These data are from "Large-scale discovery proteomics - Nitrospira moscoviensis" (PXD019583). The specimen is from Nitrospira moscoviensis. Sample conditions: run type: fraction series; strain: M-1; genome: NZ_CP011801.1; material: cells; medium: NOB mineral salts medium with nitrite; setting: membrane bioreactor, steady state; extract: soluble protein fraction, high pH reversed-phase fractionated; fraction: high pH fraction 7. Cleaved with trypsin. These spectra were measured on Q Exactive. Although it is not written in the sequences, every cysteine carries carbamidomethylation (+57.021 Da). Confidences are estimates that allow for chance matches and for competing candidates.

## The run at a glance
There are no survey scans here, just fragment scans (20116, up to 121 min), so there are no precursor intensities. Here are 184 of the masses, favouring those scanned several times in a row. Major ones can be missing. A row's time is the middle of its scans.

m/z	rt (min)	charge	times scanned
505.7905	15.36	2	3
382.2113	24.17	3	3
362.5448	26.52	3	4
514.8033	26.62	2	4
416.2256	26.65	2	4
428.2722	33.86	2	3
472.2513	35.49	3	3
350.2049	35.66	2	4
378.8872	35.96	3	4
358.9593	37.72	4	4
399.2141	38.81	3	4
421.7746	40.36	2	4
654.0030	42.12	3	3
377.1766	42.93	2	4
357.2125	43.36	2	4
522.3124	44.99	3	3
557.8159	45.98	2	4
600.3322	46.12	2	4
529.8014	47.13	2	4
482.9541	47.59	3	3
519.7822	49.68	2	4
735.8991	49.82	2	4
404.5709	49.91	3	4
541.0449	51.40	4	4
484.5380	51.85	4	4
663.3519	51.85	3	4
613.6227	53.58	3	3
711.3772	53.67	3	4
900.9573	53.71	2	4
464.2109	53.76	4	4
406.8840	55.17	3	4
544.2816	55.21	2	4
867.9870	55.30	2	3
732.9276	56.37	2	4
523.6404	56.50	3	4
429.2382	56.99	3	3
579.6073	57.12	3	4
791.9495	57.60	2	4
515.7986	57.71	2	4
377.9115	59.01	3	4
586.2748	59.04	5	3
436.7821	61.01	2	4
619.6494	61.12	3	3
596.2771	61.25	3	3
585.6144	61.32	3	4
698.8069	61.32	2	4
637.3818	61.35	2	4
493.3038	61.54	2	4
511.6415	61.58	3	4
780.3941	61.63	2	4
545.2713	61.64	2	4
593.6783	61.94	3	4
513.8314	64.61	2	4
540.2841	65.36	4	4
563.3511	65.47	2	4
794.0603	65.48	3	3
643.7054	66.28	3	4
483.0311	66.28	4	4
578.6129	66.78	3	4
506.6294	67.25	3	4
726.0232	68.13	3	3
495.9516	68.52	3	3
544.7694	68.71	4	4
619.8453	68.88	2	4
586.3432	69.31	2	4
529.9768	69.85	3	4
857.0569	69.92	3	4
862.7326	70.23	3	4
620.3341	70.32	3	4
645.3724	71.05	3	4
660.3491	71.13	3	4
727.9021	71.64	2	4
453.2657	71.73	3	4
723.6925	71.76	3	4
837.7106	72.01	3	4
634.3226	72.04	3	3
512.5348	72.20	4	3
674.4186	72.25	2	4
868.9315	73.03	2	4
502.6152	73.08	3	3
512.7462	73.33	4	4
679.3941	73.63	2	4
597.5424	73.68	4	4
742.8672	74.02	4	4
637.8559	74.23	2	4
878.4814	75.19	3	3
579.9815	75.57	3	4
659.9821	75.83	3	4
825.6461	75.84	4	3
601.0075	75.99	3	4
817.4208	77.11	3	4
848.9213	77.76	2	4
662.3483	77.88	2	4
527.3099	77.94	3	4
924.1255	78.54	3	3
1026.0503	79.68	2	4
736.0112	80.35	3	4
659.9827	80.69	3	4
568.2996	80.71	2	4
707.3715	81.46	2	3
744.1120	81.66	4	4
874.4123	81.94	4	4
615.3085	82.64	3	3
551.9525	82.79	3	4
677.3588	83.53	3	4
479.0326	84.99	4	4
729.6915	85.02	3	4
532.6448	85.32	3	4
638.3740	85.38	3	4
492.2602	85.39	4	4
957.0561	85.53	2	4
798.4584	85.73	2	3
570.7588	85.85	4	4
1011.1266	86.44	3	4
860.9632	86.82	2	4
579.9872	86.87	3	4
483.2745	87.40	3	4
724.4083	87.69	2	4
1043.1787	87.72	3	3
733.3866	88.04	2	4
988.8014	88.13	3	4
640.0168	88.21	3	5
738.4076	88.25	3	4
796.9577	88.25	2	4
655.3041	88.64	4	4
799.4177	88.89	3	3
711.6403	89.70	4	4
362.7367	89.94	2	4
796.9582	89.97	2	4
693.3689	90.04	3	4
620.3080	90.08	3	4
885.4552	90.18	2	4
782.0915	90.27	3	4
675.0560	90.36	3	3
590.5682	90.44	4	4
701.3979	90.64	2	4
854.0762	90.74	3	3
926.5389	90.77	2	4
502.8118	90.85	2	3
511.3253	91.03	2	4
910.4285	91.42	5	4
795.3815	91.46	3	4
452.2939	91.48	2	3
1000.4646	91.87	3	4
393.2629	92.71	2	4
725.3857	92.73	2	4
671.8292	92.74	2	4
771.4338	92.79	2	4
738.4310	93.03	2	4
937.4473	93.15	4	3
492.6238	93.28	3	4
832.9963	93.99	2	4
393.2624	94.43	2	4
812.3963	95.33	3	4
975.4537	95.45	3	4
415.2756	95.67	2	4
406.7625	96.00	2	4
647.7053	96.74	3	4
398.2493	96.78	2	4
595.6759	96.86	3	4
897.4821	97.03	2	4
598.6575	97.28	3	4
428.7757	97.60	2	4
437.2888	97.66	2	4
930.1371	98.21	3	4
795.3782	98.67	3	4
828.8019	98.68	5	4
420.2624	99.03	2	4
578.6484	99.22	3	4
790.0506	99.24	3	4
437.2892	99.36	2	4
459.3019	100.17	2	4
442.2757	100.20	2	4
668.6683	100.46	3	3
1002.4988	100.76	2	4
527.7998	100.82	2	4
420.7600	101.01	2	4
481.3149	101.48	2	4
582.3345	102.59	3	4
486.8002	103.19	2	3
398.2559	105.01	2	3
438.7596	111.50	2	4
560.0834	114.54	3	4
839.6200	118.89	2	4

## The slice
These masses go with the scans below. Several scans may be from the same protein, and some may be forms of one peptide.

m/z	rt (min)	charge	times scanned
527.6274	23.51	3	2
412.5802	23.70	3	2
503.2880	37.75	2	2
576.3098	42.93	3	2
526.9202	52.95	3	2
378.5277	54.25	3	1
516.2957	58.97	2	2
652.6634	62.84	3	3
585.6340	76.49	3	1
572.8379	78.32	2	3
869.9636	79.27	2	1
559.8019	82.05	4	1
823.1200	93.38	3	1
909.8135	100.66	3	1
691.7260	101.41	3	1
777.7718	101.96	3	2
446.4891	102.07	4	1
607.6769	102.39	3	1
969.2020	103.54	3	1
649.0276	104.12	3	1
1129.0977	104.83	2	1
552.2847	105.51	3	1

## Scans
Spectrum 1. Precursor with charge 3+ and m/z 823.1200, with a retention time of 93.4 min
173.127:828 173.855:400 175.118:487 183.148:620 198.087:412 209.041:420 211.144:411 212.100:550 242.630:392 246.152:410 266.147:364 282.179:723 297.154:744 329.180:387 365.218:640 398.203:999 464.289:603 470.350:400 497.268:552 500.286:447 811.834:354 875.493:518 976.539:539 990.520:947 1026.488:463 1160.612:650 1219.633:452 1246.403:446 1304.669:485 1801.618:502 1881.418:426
Assignment: TVQSVPPAVVLASGGLDSTVTAAVAR picked at isotope +1 (high, 90%)
What each peak is: {"y1": 175.118, "y2": 246.152, "y9": 875.493, "y10": 990.520, "y12": 1160.612, "y14": 1304.669, "y21^2+": 976.539, "b3": 329.180, "b4-H2O": 398.203, "b5-H2O": 497.268, "a2": 173.127, "internal-PPA": 266.147, "internal-VPPA": 365.218}

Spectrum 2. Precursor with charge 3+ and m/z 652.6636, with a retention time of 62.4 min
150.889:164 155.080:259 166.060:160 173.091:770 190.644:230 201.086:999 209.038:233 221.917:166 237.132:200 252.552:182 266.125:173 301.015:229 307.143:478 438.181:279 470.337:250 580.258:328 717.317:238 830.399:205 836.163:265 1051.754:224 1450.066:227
Assignment: AELTAVHQYLLHAAMCK (high, 90%)
What each peak is: {"y2": 307.143, "y3": 438.181, "y5": 580.258, "y6": 717.317, "y7": 830.399, "b2": 201.086, "a2": 173.091, "internal-VH": 237.132, "internal-HQ": 266.125}

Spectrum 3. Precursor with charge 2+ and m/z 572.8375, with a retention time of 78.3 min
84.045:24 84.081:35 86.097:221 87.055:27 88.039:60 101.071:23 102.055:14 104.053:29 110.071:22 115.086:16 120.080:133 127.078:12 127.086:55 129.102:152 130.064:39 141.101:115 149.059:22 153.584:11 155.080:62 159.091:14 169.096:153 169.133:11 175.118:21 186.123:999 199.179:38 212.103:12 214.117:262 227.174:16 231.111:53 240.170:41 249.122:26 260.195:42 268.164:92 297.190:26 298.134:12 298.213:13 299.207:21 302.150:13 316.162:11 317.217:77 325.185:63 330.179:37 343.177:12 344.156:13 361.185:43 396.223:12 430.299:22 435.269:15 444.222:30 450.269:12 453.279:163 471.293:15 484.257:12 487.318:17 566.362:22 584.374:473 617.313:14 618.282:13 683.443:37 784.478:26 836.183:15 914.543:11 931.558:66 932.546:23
Assignment: NVFTVPGIGKL (very high, 99%)
What each peak is: {"y2": 260.195, "y3": 317.217, "y4": 430.299, "y5": 487.318, "y6": 584.374, "y7": 683.443, "y9": 931.558, "b2": 214.117, "b3": 361.185, "y3-H2O": 299.207, "b3-H2O": 343.177, "b3-NH3": 344.156, "b4-H2O": 444.222, "a1": 87.055, "a2": 186.123, "internal-PG-CO": 127.086, "internal-PG": 155.080, "internal-FT-H2O": 231.111, "internal-FT": 249.122, "internal-PGI": 268.164, "internal-PGIG": 325.185, "internal-PGIGK": 453.279, "immonium K-NH3": 84.081, "immonium L/I": 86.097, "immonium F": 120.080}

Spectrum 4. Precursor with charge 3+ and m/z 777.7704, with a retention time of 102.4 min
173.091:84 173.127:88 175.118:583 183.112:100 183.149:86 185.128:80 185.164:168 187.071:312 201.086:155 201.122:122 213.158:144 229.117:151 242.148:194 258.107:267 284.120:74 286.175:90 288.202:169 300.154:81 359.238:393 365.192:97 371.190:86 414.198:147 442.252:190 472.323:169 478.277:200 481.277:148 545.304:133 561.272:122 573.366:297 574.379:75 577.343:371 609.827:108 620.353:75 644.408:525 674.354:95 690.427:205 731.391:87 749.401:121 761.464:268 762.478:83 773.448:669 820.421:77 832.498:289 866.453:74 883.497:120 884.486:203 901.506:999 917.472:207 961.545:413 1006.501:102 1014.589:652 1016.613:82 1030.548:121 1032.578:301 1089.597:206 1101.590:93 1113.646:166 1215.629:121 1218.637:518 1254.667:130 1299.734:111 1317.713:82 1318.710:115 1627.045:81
Assignment: LVGAHVLAAEAGEVIQEATLAIR (very high, 99%)
What each peak is: {"y1": 175.118, "y2": 288.202, "y3": 359.238, "y4": 472.323, "y5": 573.366, "y6": 644.408, "y7": 773.448, "y8": 901.506, "y9": 1014.589, "y10": 1113.646, "y12": 1299.734, "b2": 213.158, "b5": 478.277, "b6": 577.343, "b7": 690.427, "b8": 761.464, "b9": 832.498, "b10": 961.545, "b10^2+": 481.277, "b11": 1032.578, "b12": 1089.597, "b12^2+": 545.304, "b13": 1218.637, "b13^2+": 609.827, "b14": 1317.713, "y8-H2O": 883.497, "y8-NH3": 884.486, "y8-H2O^2+": 442.252, "a2": 185.164, "internal-AT": 173.091, "internal-LA": 185.128, "internal-GE": 187.071, "internal-AE": 201.086, "internal-EV-CO": 201.122, "internal-EV": 229.117, "internal-IQ": 242.148, "internal-QE": 258.107, "internal-ATL": 286.175, "internal-VGAH": 365.192, "internal-IQE": 371.190, "b14 isotope": 1318.710}

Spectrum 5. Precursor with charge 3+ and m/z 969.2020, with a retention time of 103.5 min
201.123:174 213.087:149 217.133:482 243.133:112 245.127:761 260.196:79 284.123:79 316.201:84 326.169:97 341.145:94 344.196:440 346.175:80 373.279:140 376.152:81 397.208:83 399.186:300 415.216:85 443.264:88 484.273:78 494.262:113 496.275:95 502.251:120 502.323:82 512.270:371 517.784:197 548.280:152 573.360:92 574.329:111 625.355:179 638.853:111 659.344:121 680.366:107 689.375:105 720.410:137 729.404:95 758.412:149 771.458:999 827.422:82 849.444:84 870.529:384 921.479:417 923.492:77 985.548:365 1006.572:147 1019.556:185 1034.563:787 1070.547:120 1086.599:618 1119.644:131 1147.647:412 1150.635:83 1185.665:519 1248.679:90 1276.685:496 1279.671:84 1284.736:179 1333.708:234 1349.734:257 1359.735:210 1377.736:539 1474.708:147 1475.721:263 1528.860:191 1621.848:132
Assignment: DLYRPLYLIETPFVVTDVPTAELIK (very high, 99%)
What each peak is: {"y2": 260.196, "y3": 373.279, "y4": 502.323, "y5": 573.360, "y7": 771.458, "y8": 870.529, "y9": 985.548, "y10": 1086.599, "y11": 1185.665, "y12": 1284.736, "y14": 1528.860, "b4": 548.280, "b6": 758.412, "b7": 921.479, "b8": 1034.563, "b8^2+": 517.784, "b9": 1147.647, "b9^2+": 574.329, "b10": 1276.685, "b10^2+": 638.853, "b11": 1377.736, "b11^2+": 689.375, "b13": 1621.848, "y9-H2O^2+": 484.273, "b11-H2O": 1359.735, "b11-H2O^2+": 680.366, "a2": 201.123, "a8": 1006.572, "a9": 1119.644, "a11": 1349.734, "internal-PF-CO": 217.133, "internal-IE": 243.133, "internal-PF": 245.127, "internal-PFV": 344.196, "internal-TPF": 346.175, "internal-PTAE": 399.186, "internal-VVTD": 415.216, "internal-PFVV": 443.264, "internal-PTAEL": 512.270, "internal-PTAELI": 625.355}

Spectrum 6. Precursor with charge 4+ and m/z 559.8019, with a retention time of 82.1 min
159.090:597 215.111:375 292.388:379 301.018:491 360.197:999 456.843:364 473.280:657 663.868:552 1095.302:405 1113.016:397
Assignment: YEDKIFLSDRPVWLIGAGR picked at isotope +1 (low, 60%)
What each peak is: {"y4": 360.197, "y5": 473.280, "y12^2+": 663.868, "y2-NH3": 215.111, "immonium W": 159.090}

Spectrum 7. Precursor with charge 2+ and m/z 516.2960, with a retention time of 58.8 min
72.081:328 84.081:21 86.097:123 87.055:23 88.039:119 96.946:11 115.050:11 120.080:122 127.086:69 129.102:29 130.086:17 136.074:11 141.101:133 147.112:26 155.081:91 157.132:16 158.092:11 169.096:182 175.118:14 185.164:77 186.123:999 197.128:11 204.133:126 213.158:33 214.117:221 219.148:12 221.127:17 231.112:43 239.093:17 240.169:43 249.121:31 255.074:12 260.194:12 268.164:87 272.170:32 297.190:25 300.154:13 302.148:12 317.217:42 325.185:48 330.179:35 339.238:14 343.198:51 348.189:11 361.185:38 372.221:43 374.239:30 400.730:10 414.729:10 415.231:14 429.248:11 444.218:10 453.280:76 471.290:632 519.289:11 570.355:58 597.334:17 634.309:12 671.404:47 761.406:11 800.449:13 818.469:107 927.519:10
Compared with scan 3, the neutral mass is about 113.08 Da lighter. Recurring here: that scan's b2 and b3. Moved by the same mass: scan 3's y2 to 147.112 (y1 here), y3 to 204.133 (y2 here), y4 to 317.217 (y3 here), y5 to 374.239 (y4 here), y6 to 471.290 (y5 here).
Assignment: NVFTVPGIGK (very high, 99%)
What each peak is: {"y1": 147.112, "y2": 204.133, "y3": 317.217, "y4": 374.239, "y5": 471.290, "y6": 570.355, "y7": 671.404, "y8": 818.469, "b2": 214.117, "b3": 361.185, "y1-H2O": 129.102, "y1-NH3": 130.086, "y8-H2O^2+": 400.730, "b4-H2O": 444.218, "a1": 87.055, "a2": 186.123, "internal-PG-CO": 127.086, "internal-PG": 155.081, "internal-VP": 197.128, "internal-FT-CO": 221.127, "internal-FT-H2O": 231.112, "internal-FT": 249.121, "internal-PGI": 268.164, "internal-PGIG": 325.185, "internal-VFT-H2O": 330.179, "internal-VFT": 348.189, "immonium V": 72.081, "immonium K-NH3": 84.081, "immonium L/I": 86.097, "immonium F": 120.080}

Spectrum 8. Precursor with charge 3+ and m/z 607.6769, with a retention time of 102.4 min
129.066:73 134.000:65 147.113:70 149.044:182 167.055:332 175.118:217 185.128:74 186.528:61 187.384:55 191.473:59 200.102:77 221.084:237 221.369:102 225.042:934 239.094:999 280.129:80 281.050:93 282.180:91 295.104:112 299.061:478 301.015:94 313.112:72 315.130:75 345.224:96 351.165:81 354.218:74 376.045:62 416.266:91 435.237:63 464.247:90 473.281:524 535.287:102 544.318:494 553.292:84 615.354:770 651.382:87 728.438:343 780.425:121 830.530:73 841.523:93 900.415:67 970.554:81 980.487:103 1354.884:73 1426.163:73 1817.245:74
Assignment: EAPALALGQELLAAGAAVR (very high, 99%)
What each peak is: {"y1": 175.118, "y3": 345.224, "y4": 416.266, "y5": 473.281, "y6": 544.318, "y7": 615.354, "y8": 728.438, "y9": 841.523, "y10": 970.554, "b6": 553.292, "b10": 980.487, "b3-H2O": 280.129, "b4-H2O": 351.165, "b5-H2O": 464.247, "b6-H2O": 535.287, "internal-AAG": 200.102, "internal-PAL": 282.180, "internal-GQE": 315.130}

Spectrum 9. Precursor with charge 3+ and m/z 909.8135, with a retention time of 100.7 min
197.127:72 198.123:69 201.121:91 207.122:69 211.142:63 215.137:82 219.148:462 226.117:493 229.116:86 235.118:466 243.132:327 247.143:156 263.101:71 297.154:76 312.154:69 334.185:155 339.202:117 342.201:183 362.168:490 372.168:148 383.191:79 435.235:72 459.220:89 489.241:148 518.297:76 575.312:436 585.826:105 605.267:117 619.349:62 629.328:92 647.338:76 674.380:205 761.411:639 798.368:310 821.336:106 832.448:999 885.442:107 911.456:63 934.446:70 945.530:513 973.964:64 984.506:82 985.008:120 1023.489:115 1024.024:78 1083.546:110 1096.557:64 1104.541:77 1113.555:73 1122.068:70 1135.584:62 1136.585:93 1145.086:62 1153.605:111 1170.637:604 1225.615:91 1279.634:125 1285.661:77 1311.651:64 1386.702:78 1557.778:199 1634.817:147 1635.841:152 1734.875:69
Assignment: VFDLTALPHVTFTDPQIASVGLTER (very high, 99%)
What each peak is: {"y4": 518.297, "y5": 575.312, "y6": 674.380, "y7": 761.411, "y8": 832.448, "y9": 945.530, "y11": 1170.637, "y11^2+": 585.826, "y12": 1285.661, "y13": 1386.702, "y15": 1634.817, "y18^2+": 984.506, "b2": 247.143, "b3": 362.168, "b6": 647.338, "b14": 1557.778, "y11-NH3": 1153.605, "b6-H2O": 629.328, "b21-H2O^2+": 1096.557, "a2": 219.148, "internal-LT-H2O": 197.127, "internal-PQ-CO": 198.123, "internal-VT": 201.121, "internal-PH-CO": 207.122, "internal-LP": 211.142, "internal-LT": 215.137, "internal-PQ": 226.117, "internal-DL": 229.116, "internal-PH": 235.118, "internal-FD": 263.101, "internal-PHV": 334.185, "internal-PQI": 339.202, "internal-PHVT": 435.235, "y18^2+ isotope": 985.008}

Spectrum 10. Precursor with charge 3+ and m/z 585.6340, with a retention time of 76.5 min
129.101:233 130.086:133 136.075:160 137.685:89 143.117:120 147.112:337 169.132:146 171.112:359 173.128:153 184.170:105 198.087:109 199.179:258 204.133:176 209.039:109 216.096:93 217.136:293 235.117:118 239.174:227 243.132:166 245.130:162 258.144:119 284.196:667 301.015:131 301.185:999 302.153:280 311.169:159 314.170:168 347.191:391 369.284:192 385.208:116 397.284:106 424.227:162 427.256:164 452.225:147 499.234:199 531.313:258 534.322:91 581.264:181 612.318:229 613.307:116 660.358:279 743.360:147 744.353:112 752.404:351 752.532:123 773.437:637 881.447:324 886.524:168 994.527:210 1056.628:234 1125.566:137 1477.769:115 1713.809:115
Assignment: QSIMGLMLESNLHPGK (very high, 99%)
What each peak is: {"y1": 147.112, "y2": 204.133, "y3": 301.185, "y7": 752.404, "y8": 881.447, "y9": 994.527, "y10": 1125.566, "b2": 216.096, "y1-H2O": 129.101, "y1-NH3": 130.086, "b2-H2O": 198.087, "b3-H2O": 311.169, "b5-H2O": 499.234, "b6-H2O": 612.318, "b7-H2O": 743.360, "internal-IMG": 302.153, "internal-SNLH": 452.225}
Apparently also in the isolation window: IGLILEAIAEK/2 at m/z 585.36, with b2 171.112, b3 284.196, y3 347.191, y5 531.313, y7 773.437, y8 886.524, y10 1056.628

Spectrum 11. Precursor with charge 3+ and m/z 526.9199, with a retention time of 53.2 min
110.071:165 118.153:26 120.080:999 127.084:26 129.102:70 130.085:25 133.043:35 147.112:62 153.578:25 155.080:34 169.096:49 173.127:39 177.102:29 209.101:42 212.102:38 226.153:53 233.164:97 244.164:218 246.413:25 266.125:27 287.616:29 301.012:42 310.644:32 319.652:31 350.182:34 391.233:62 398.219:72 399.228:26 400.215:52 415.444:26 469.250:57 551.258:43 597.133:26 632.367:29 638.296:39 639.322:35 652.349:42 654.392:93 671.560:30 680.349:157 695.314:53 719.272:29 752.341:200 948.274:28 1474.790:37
Assignment: FLHAGPGFGGSCFPK (very high, 99%)
What each peak is: {"y1": 147.112, "y2": 244.164, "y3": 391.233, "y4": 551.258, "y5": 638.296, "y5^2+": 319.652, "y6": 695.314, "y7": 752.341, "b3": 398.219, "b4": 469.250, "b7": 680.349, "y1-H2O": 129.102, "y1-NH3": 130.085, "y2-H2O": 226.153, "y5-H2O^2+": 310.644, "a2": 233.164, "internal-GP-CO": 127.084, "internal-GP": 155.080, "internal-HA": 209.101, "internal-GPG": 212.102, "internal-HAG": 266.125, "immonium H": 110.071, "immonium F": 120.080, "immonium C(cam)": 133.043}

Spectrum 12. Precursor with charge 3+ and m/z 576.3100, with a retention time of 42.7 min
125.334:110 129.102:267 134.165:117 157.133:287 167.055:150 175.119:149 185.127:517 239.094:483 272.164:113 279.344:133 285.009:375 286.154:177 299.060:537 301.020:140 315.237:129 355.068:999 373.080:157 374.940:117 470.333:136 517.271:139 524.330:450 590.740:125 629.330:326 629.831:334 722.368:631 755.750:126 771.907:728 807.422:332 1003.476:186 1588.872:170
Assignment: LAVWVRPGTTEASSPR (high, 90%)
What each peak is: {"y1": 175.119, "y5": 517.271, "y12^2+": 629.330, "y13^2+": 722.368, "y14^2+": 771.907, "y15^2+": 807.422, "b2": 185.127, "a2": 157.133, "y12^2+ isotope": 629.831}

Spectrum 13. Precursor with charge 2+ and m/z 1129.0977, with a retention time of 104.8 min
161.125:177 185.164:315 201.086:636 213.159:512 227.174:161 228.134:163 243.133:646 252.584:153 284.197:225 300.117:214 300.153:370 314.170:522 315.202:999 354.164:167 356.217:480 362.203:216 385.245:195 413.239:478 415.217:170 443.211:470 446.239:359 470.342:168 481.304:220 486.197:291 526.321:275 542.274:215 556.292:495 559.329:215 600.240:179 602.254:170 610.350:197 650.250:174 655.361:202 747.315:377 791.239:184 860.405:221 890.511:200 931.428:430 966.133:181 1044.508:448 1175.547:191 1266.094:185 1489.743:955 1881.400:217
Assignment: LVAELELPSDWNFLALMPAK (very high, 99%)
What each peak is: {"y3": 315.202, "y4": 446.239, "y5": 559.329, "y8": 890.511, "y13": 1489.743, "b2": 213.159, "b3": 284.197, "b4": 413.239, "b5": 526.321, "b6": 655.361, "a2": 185.164, "a4": 385.245, "internal-PSD": 300.117, "internal-VAE": 300.153, "internal-AEL": 314.170, "internal-LEL": 356.217, "internal-AELE": 443.211, "internal-PSDW": 486.197, "internal-PSDWN": 600.240}

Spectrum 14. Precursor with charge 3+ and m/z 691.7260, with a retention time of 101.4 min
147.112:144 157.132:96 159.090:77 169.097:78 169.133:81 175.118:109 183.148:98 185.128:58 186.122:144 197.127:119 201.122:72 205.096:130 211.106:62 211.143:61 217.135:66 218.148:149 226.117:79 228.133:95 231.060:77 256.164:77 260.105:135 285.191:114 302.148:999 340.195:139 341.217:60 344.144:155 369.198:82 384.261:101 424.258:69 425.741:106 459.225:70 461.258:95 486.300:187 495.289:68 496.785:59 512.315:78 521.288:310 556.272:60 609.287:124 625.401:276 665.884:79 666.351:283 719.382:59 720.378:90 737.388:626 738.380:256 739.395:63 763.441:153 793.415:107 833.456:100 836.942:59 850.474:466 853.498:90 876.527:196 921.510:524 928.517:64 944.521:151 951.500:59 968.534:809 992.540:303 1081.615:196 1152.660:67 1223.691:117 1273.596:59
Assignment: KGVVQILDDLAALAYREAK (very high, 99%)
What each peak is: {"y1": 147.112, "y2": 218.148, "y5": 666.351, "y6": 737.388, "y6^2+": 369.198, "y7": 850.474, "y7^2+": 425.741, "y8": 921.510, "y8^2+": 461.258, "y9": 992.540, "y17^2+": 944.521, "b2": 186.122, "b3": 285.191, "b4": 384.261, "b5": 512.315, "b6": 625.401, "b8": 853.498, "b9": 968.534, "b10": 1081.615, "b11": 1152.660, "b12": 1223.691, "b17^2+": 928.517, "y2-NH3": 201.122, "y6-H2O": 719.382, "y7-NH3": 833.456, "y15-NH3^2+": 836.942, "b2-NH3": 169.097, "b5-NH3": 495.289, "b9-NH3": 951.500, "internal-LA-CO": 157.132, "internal-LA": 185.128, "internal-VQ": 228.133, "internal-DD": 231.060, "internal-GVV": 256.164, "internal-VQI": 341.217, "internal-LDD": 344.144}

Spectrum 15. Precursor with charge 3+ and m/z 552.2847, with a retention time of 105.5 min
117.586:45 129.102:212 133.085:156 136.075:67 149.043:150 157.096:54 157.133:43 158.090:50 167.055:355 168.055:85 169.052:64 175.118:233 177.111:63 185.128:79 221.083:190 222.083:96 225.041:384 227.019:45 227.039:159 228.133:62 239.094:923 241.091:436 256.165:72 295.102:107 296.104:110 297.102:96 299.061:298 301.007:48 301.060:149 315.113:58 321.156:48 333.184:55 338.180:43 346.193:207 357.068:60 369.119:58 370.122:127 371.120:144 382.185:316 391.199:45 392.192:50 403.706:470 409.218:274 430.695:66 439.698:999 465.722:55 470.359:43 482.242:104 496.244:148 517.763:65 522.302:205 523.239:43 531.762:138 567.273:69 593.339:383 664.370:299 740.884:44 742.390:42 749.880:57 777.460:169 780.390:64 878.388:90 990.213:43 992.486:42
Assignment: GVVQILDDLAALAYR and a calcium ion in place of two protons (+37.947 Da), position not fixed by the fragments (high, 90%)
What each peak is: {"y1": 175.118, "y2": 338.180, "y3": 409.218, "y4": 522.302, "y5": 593.339, "y6": 664.370, "y7": 777.460, "y8^2+": 465.722, "y9^2+": 523.239, "y13^2+": 749.880, "b2": 157.096, "b3": 256.165, "b8": 878.388, "y1-NH3": 158.090, "y2-NH3": 321.156, "y3-NH3": 392.192, "a2": 129.102, "immonium Y": 136.075}

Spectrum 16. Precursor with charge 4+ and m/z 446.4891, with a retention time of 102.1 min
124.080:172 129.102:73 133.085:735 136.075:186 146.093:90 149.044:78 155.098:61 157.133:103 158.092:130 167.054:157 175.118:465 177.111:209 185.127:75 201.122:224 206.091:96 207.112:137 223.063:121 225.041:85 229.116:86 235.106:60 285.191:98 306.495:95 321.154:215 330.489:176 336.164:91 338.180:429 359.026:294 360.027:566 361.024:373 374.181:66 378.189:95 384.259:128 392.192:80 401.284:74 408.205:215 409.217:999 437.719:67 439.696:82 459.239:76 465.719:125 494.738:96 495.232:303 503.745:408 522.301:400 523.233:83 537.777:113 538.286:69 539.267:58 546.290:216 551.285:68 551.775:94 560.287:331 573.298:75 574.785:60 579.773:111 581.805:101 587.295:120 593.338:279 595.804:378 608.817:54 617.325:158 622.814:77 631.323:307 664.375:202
Relative to scan 15, the neutral mass is about 128.10 Da heavier. The peaks in common include scan 15's y1, y2, y3, y4, y5, y6, y8^2+ and y9^2+. Shifted by that mass: scan 15's b2 to 285.191 (b3 here), b3 to 384.259 (b4 here).
Assignment: KGVVQILDDLAALAYR plus a calcium ion in place of two protons (+37.947 Da), site not determined (high, 90%)
What each peak is: {"y1": 175.118, "y2": 338.180, "y3": 409.217, "y4": 522.301, "y5": 593.338, "y6": 664.375, "y8^2+": 465.719, "y9^2+": 523.233, "y10^2+": 579.773, "b3": 285.191, "b4": 384.259, "b9^2+": 503.745, "b10^2+": 560.287, "b11^2+": 595.804, "b12^2+": 631.323, "y1-NH3": 158.092, "y2-NH3": 321.154, "y3-NH3": 392.192, "b9-H2O^2+": 494.738, "b9-NH3^2+": 495.232, "b10-H2O^2+": 551.285, "b10-NH3^2+": 551.775, "b11-NH3^2+": 587.295, "b12-NH3^2+": 622.814, "internal-LA-CO": 157.133, "internal-LA": 185.127, "internal-LD-CO": 201.122, "internal-AY-CO": 207.112, "internal-LD": 229.116, "internal-AY": 235.106, "immonium Y": 136.075}

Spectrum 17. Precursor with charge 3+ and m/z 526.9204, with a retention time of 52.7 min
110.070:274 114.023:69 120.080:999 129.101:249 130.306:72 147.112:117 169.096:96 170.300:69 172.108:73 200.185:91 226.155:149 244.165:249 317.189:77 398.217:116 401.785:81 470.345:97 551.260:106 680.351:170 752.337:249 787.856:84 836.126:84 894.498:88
Same precursor as scan 11 and at about the same time. The peaks in common include scan 11's b3, b7, y1, y2, y4 and y7.
Assignment: FLHAGPGFGGSCFPK (high, 90%)
What each peak is: {"y1": 147.112, "y2": 244.165, "y4": 551.260, "y7": 752.337, "b3": 398.217, "b7": 680.351, "y1-H2O": 129.101, "y2-H2O": 226.155, "immonium H": 110.070, "immonium F": 120.080}

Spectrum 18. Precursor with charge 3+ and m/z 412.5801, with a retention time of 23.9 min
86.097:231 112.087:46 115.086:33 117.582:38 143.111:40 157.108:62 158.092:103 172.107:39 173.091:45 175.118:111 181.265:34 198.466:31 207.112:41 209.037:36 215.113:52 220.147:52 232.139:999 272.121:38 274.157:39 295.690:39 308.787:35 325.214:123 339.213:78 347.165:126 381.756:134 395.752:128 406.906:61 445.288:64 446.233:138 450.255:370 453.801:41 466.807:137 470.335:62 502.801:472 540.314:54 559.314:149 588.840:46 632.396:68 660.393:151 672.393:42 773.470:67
Assignment: RRPGPLLVDGR (very high, 99%)
What each peak is: {"y1": 175.118, "y2": 232.139, "y3": 347.165, "y4": 446.233, "y5": 559.314, "y6": 672.393, "y10^2+": 540.314, "b2^2+": 157.108, "b6^2+": 339.213, "b7^2+": 395.752, "b8^2+": 445.288, "b9^2+": 502.801, "y1-NH3": 158.092, "y2-NH3": 215.113, "b4-NH3": 450.255, "b5-NH3^2+": 274.157, "b6-NH3": 660.393, "b7-NH3": 773.470, "precursor-NH3^3+": 406.906, "internal-VDG": 272.121, "immonium L/I": 86.097, "immonium R-NH3": 112.087}

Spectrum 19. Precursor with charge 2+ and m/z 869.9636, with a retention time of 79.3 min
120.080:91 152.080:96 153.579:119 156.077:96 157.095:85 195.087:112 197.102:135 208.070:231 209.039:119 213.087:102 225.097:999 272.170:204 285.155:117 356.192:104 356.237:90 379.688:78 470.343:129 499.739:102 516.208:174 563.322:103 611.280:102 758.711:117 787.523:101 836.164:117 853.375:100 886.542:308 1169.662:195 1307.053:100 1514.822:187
Assignment: SHPDTAMLPIIMLTAK (low, 60%)
What each peak is: {"y5": 563.322, "y8": 886.542, "y14": 1514.822, "b2": 225.097, "b8": 853.375, "a2": 197.102, "internal-PDTAM": 516.208}

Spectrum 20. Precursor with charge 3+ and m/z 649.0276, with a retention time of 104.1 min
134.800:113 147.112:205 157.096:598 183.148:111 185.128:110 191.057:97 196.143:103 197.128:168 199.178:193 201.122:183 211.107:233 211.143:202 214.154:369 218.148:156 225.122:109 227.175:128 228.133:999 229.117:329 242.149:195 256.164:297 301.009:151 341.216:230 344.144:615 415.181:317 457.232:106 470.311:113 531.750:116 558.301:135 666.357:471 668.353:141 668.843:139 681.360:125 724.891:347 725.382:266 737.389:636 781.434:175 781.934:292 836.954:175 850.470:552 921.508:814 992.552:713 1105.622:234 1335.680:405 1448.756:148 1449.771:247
Relative to scan 14, the neutral mass is about 128.10 Da lighter. Recurring here: that scan's y1, y2, y5, y6, y7, y8 and y9. Moved by the same mass: that scan's b3 to 157.096 (b2 here), b4 to 256.164 (b3 here).
Assignment: GVVQILDDLAALAYREAK (very high, 99%)
What each peak is: {"y1": 147.112, "y2": 218.148, "y5": 666.357, "y6": 737.389, "y7": 850.470, "y8": 921.508, "y9": 992.552, "y10": 1105.622, "y12": 1335.680, "y12^2+": 668.353, "y13": 1448.756, "y13^2+": 724.891, "y14^2+": 781.434, "b2": 157.096, "b3": 256.164, "y2-NH3": 201.122, "y15-NH3^2+": 836.954, "internal-LA": 185.128, "internal-IL-CO": 199.178, "internal-QI-CO": 214.154, "internal-IL": 227.175, "internal-VQ": 228.133, "internal-LD": 229.117, "internal-QI": 242.149, "internal-VQI": 341.216, "internal-LDD": 344.144, "internal-DDLA": 415.181, "y14^2+ isotope": 781.934, "y13 isotope": 1449.771}

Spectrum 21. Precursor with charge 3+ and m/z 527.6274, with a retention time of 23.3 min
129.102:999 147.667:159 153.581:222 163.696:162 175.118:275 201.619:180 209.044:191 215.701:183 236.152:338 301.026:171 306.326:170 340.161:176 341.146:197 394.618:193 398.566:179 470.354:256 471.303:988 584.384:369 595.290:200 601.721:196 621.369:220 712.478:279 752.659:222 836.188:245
Assignment: NPQTGEEIKIPAKR (high, 90%)
What each peak is: {"y1": 175.118, "y4": 471.303, "y4^2+": 236.152, "y5": 584.384, "y6": 712.478, "y11^2+": 621.369, "b3": 340.161}

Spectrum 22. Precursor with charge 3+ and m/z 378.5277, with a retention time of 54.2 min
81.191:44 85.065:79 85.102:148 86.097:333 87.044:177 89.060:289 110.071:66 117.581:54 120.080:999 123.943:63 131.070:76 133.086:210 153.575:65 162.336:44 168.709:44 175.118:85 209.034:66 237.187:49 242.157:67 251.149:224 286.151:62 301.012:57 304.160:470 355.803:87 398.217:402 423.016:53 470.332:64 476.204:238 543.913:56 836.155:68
Assignment: LHFLFGDER (very high, 99%)
What each peak is: {"y1": 175.118, "y2": 304.160, "y4": 476.204, "b2": 251.149, "b3": 398.217, "y2-H2O": 286.151, "immonium L/I": 86.097, "immonium H": 110.071, "immonium F": 120.080}

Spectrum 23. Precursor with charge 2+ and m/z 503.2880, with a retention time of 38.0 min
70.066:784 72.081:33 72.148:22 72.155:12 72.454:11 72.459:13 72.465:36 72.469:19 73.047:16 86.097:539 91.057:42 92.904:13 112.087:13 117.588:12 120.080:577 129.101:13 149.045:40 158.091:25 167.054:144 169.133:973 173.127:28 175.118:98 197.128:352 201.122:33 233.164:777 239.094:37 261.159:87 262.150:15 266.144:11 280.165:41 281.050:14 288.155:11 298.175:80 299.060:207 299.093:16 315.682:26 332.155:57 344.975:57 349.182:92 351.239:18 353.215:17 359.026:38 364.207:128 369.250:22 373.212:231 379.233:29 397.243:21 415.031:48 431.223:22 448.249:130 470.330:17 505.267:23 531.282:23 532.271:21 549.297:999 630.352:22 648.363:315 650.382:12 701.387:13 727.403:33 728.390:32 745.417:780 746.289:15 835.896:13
Assignment: FIPVTVSSR (very high, 99%)
What each peak is: {"y1": 175.118, "y2": 262.150, "y3": 349.182, "y4": 448.249, "y5": 549.297, "y6": 648.363, "y7": 745.417, "y7^2+": 373.212, "b2": 261.159, "y1-NH3": 158.091, "y3-NH3": 332.155, "y4-NH3": 431.223, "y5-H2O": 531.282, "y5-NH3": 532.271, "y5-H2O^2+": 266.144, "y6-H2O": 630.352, "y6-H2O^2+": 315.682, "y7-H2O": 727.403, "y7-NH3": 728.390, "y7-H2O^2+": 364.207, "a2": 233.164, "internal-PV-CO": 169.133, "internal-VT-CO": 173.127, "internal-PV": 197.128, "internal-VT": 201.122, "internal-PVT-H2O": 280.165, "internal-TVS": 288.155, "internal-PVT": 298.175, "internal-PVTV": 397.243, "immonium P": 70.066, "immonium V": 72.081, "immonium L/I": 86.097, "immonium R-NH3": 112.087, "immonium F": 120.080}

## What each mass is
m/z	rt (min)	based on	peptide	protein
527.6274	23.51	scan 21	NPQTGEEIKIPAKR	hupB
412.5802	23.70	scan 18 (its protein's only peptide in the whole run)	RRPGPLLVDGR	Uncharacterized protein (A0A0K2GHV4) (rests on one peptide)
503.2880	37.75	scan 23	FIPVTVSSR	Uncharacterized protein (A0A0K2G884)
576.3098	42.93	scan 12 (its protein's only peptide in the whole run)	LAVWVRPGTTEASSPR	devS (rests on one peptide)
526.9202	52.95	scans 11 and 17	FLHAGPGFGGSCFPK	udg
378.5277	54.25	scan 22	LHFLFGDER	pgl
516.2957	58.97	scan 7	NVFTVPGIGK	hupB
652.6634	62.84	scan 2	AELTAVHQYLLHAAMCK	bfrA
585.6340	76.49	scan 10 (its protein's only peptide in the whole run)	QSIMGLMLESNLHPGK	aroF (rests on one peptide)
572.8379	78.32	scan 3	NVFTVPGIGKL	hupB
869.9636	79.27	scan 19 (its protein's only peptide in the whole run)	SHPDTAMLPIIMLTAK (uncertain)	phoB, if the peptide is right (rests on one peptide)
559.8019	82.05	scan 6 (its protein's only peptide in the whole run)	YEDKIFLSDRPVWLIGAGR picked at isotope +1 (uncertain)	Right handed beta helix domain-containing protein (A0A0K2G816), if the peptide is right (rests on one peptide)
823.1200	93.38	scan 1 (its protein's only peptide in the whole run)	TVQSVPPAVVLASGGLDSTVTAAVAR picked at isotope +1	queC (rests on one peptide)
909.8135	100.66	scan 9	VFDLTALPHVTFTDPQIASVGLTER	merA
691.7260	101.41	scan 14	KGVVQILDDLAALAYREAK	hupB
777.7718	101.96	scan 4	LVGAHVLAAEAGEVIQEATLAIR	merA
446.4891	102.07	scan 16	KGVVQILDDLAALAYR plus a calcium ion in place of two protons (+37.947 Da), site not determined	hupB
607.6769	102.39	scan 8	EAPALALGQELLAAGAAVR	udg
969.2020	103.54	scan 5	DLYRPLYLIETPFVVTDVPTAELIK	udg
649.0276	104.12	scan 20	GVVQILDDLAALAYREAK	hupB
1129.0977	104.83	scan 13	LVAELELPSDWNFLALMPAK	Uncharacterized protein (A0A0K2G884)
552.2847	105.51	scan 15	GVVQILDDLAALAYR with a calcium ion in place of two protons (+37.947 Da) (unlocalised)	hupB

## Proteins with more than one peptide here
- Scans 3, 7, 14, 15, 16, 20 and 21: 7 peptides of Viral histone-like protein (hupB, A0A0K2GIF8). These scans cover residues 23-52 and 64-77 of its 96 residues.
- Scans 4 and 9: 2 peptides of Mercuric reductase (merA, A0A0K2GIB4). These scans cover residues 424-448 and 491-513 of its 554 residues.
- Scans 5, 8, 11 and 17: 3 peptides of UDP-glucose 6-dehydrogenase (udg, A0A0K2GIT0). These scans cover residues 183-207, 252-266 and 331-349 of its 438 residues.
- Scans 13 and 23: 2 peptides of Uncharacterized protein (NITMOv2_0732, A0A0K2G884). These scans cover residues 381-389 and 419-438 of its 567 residues.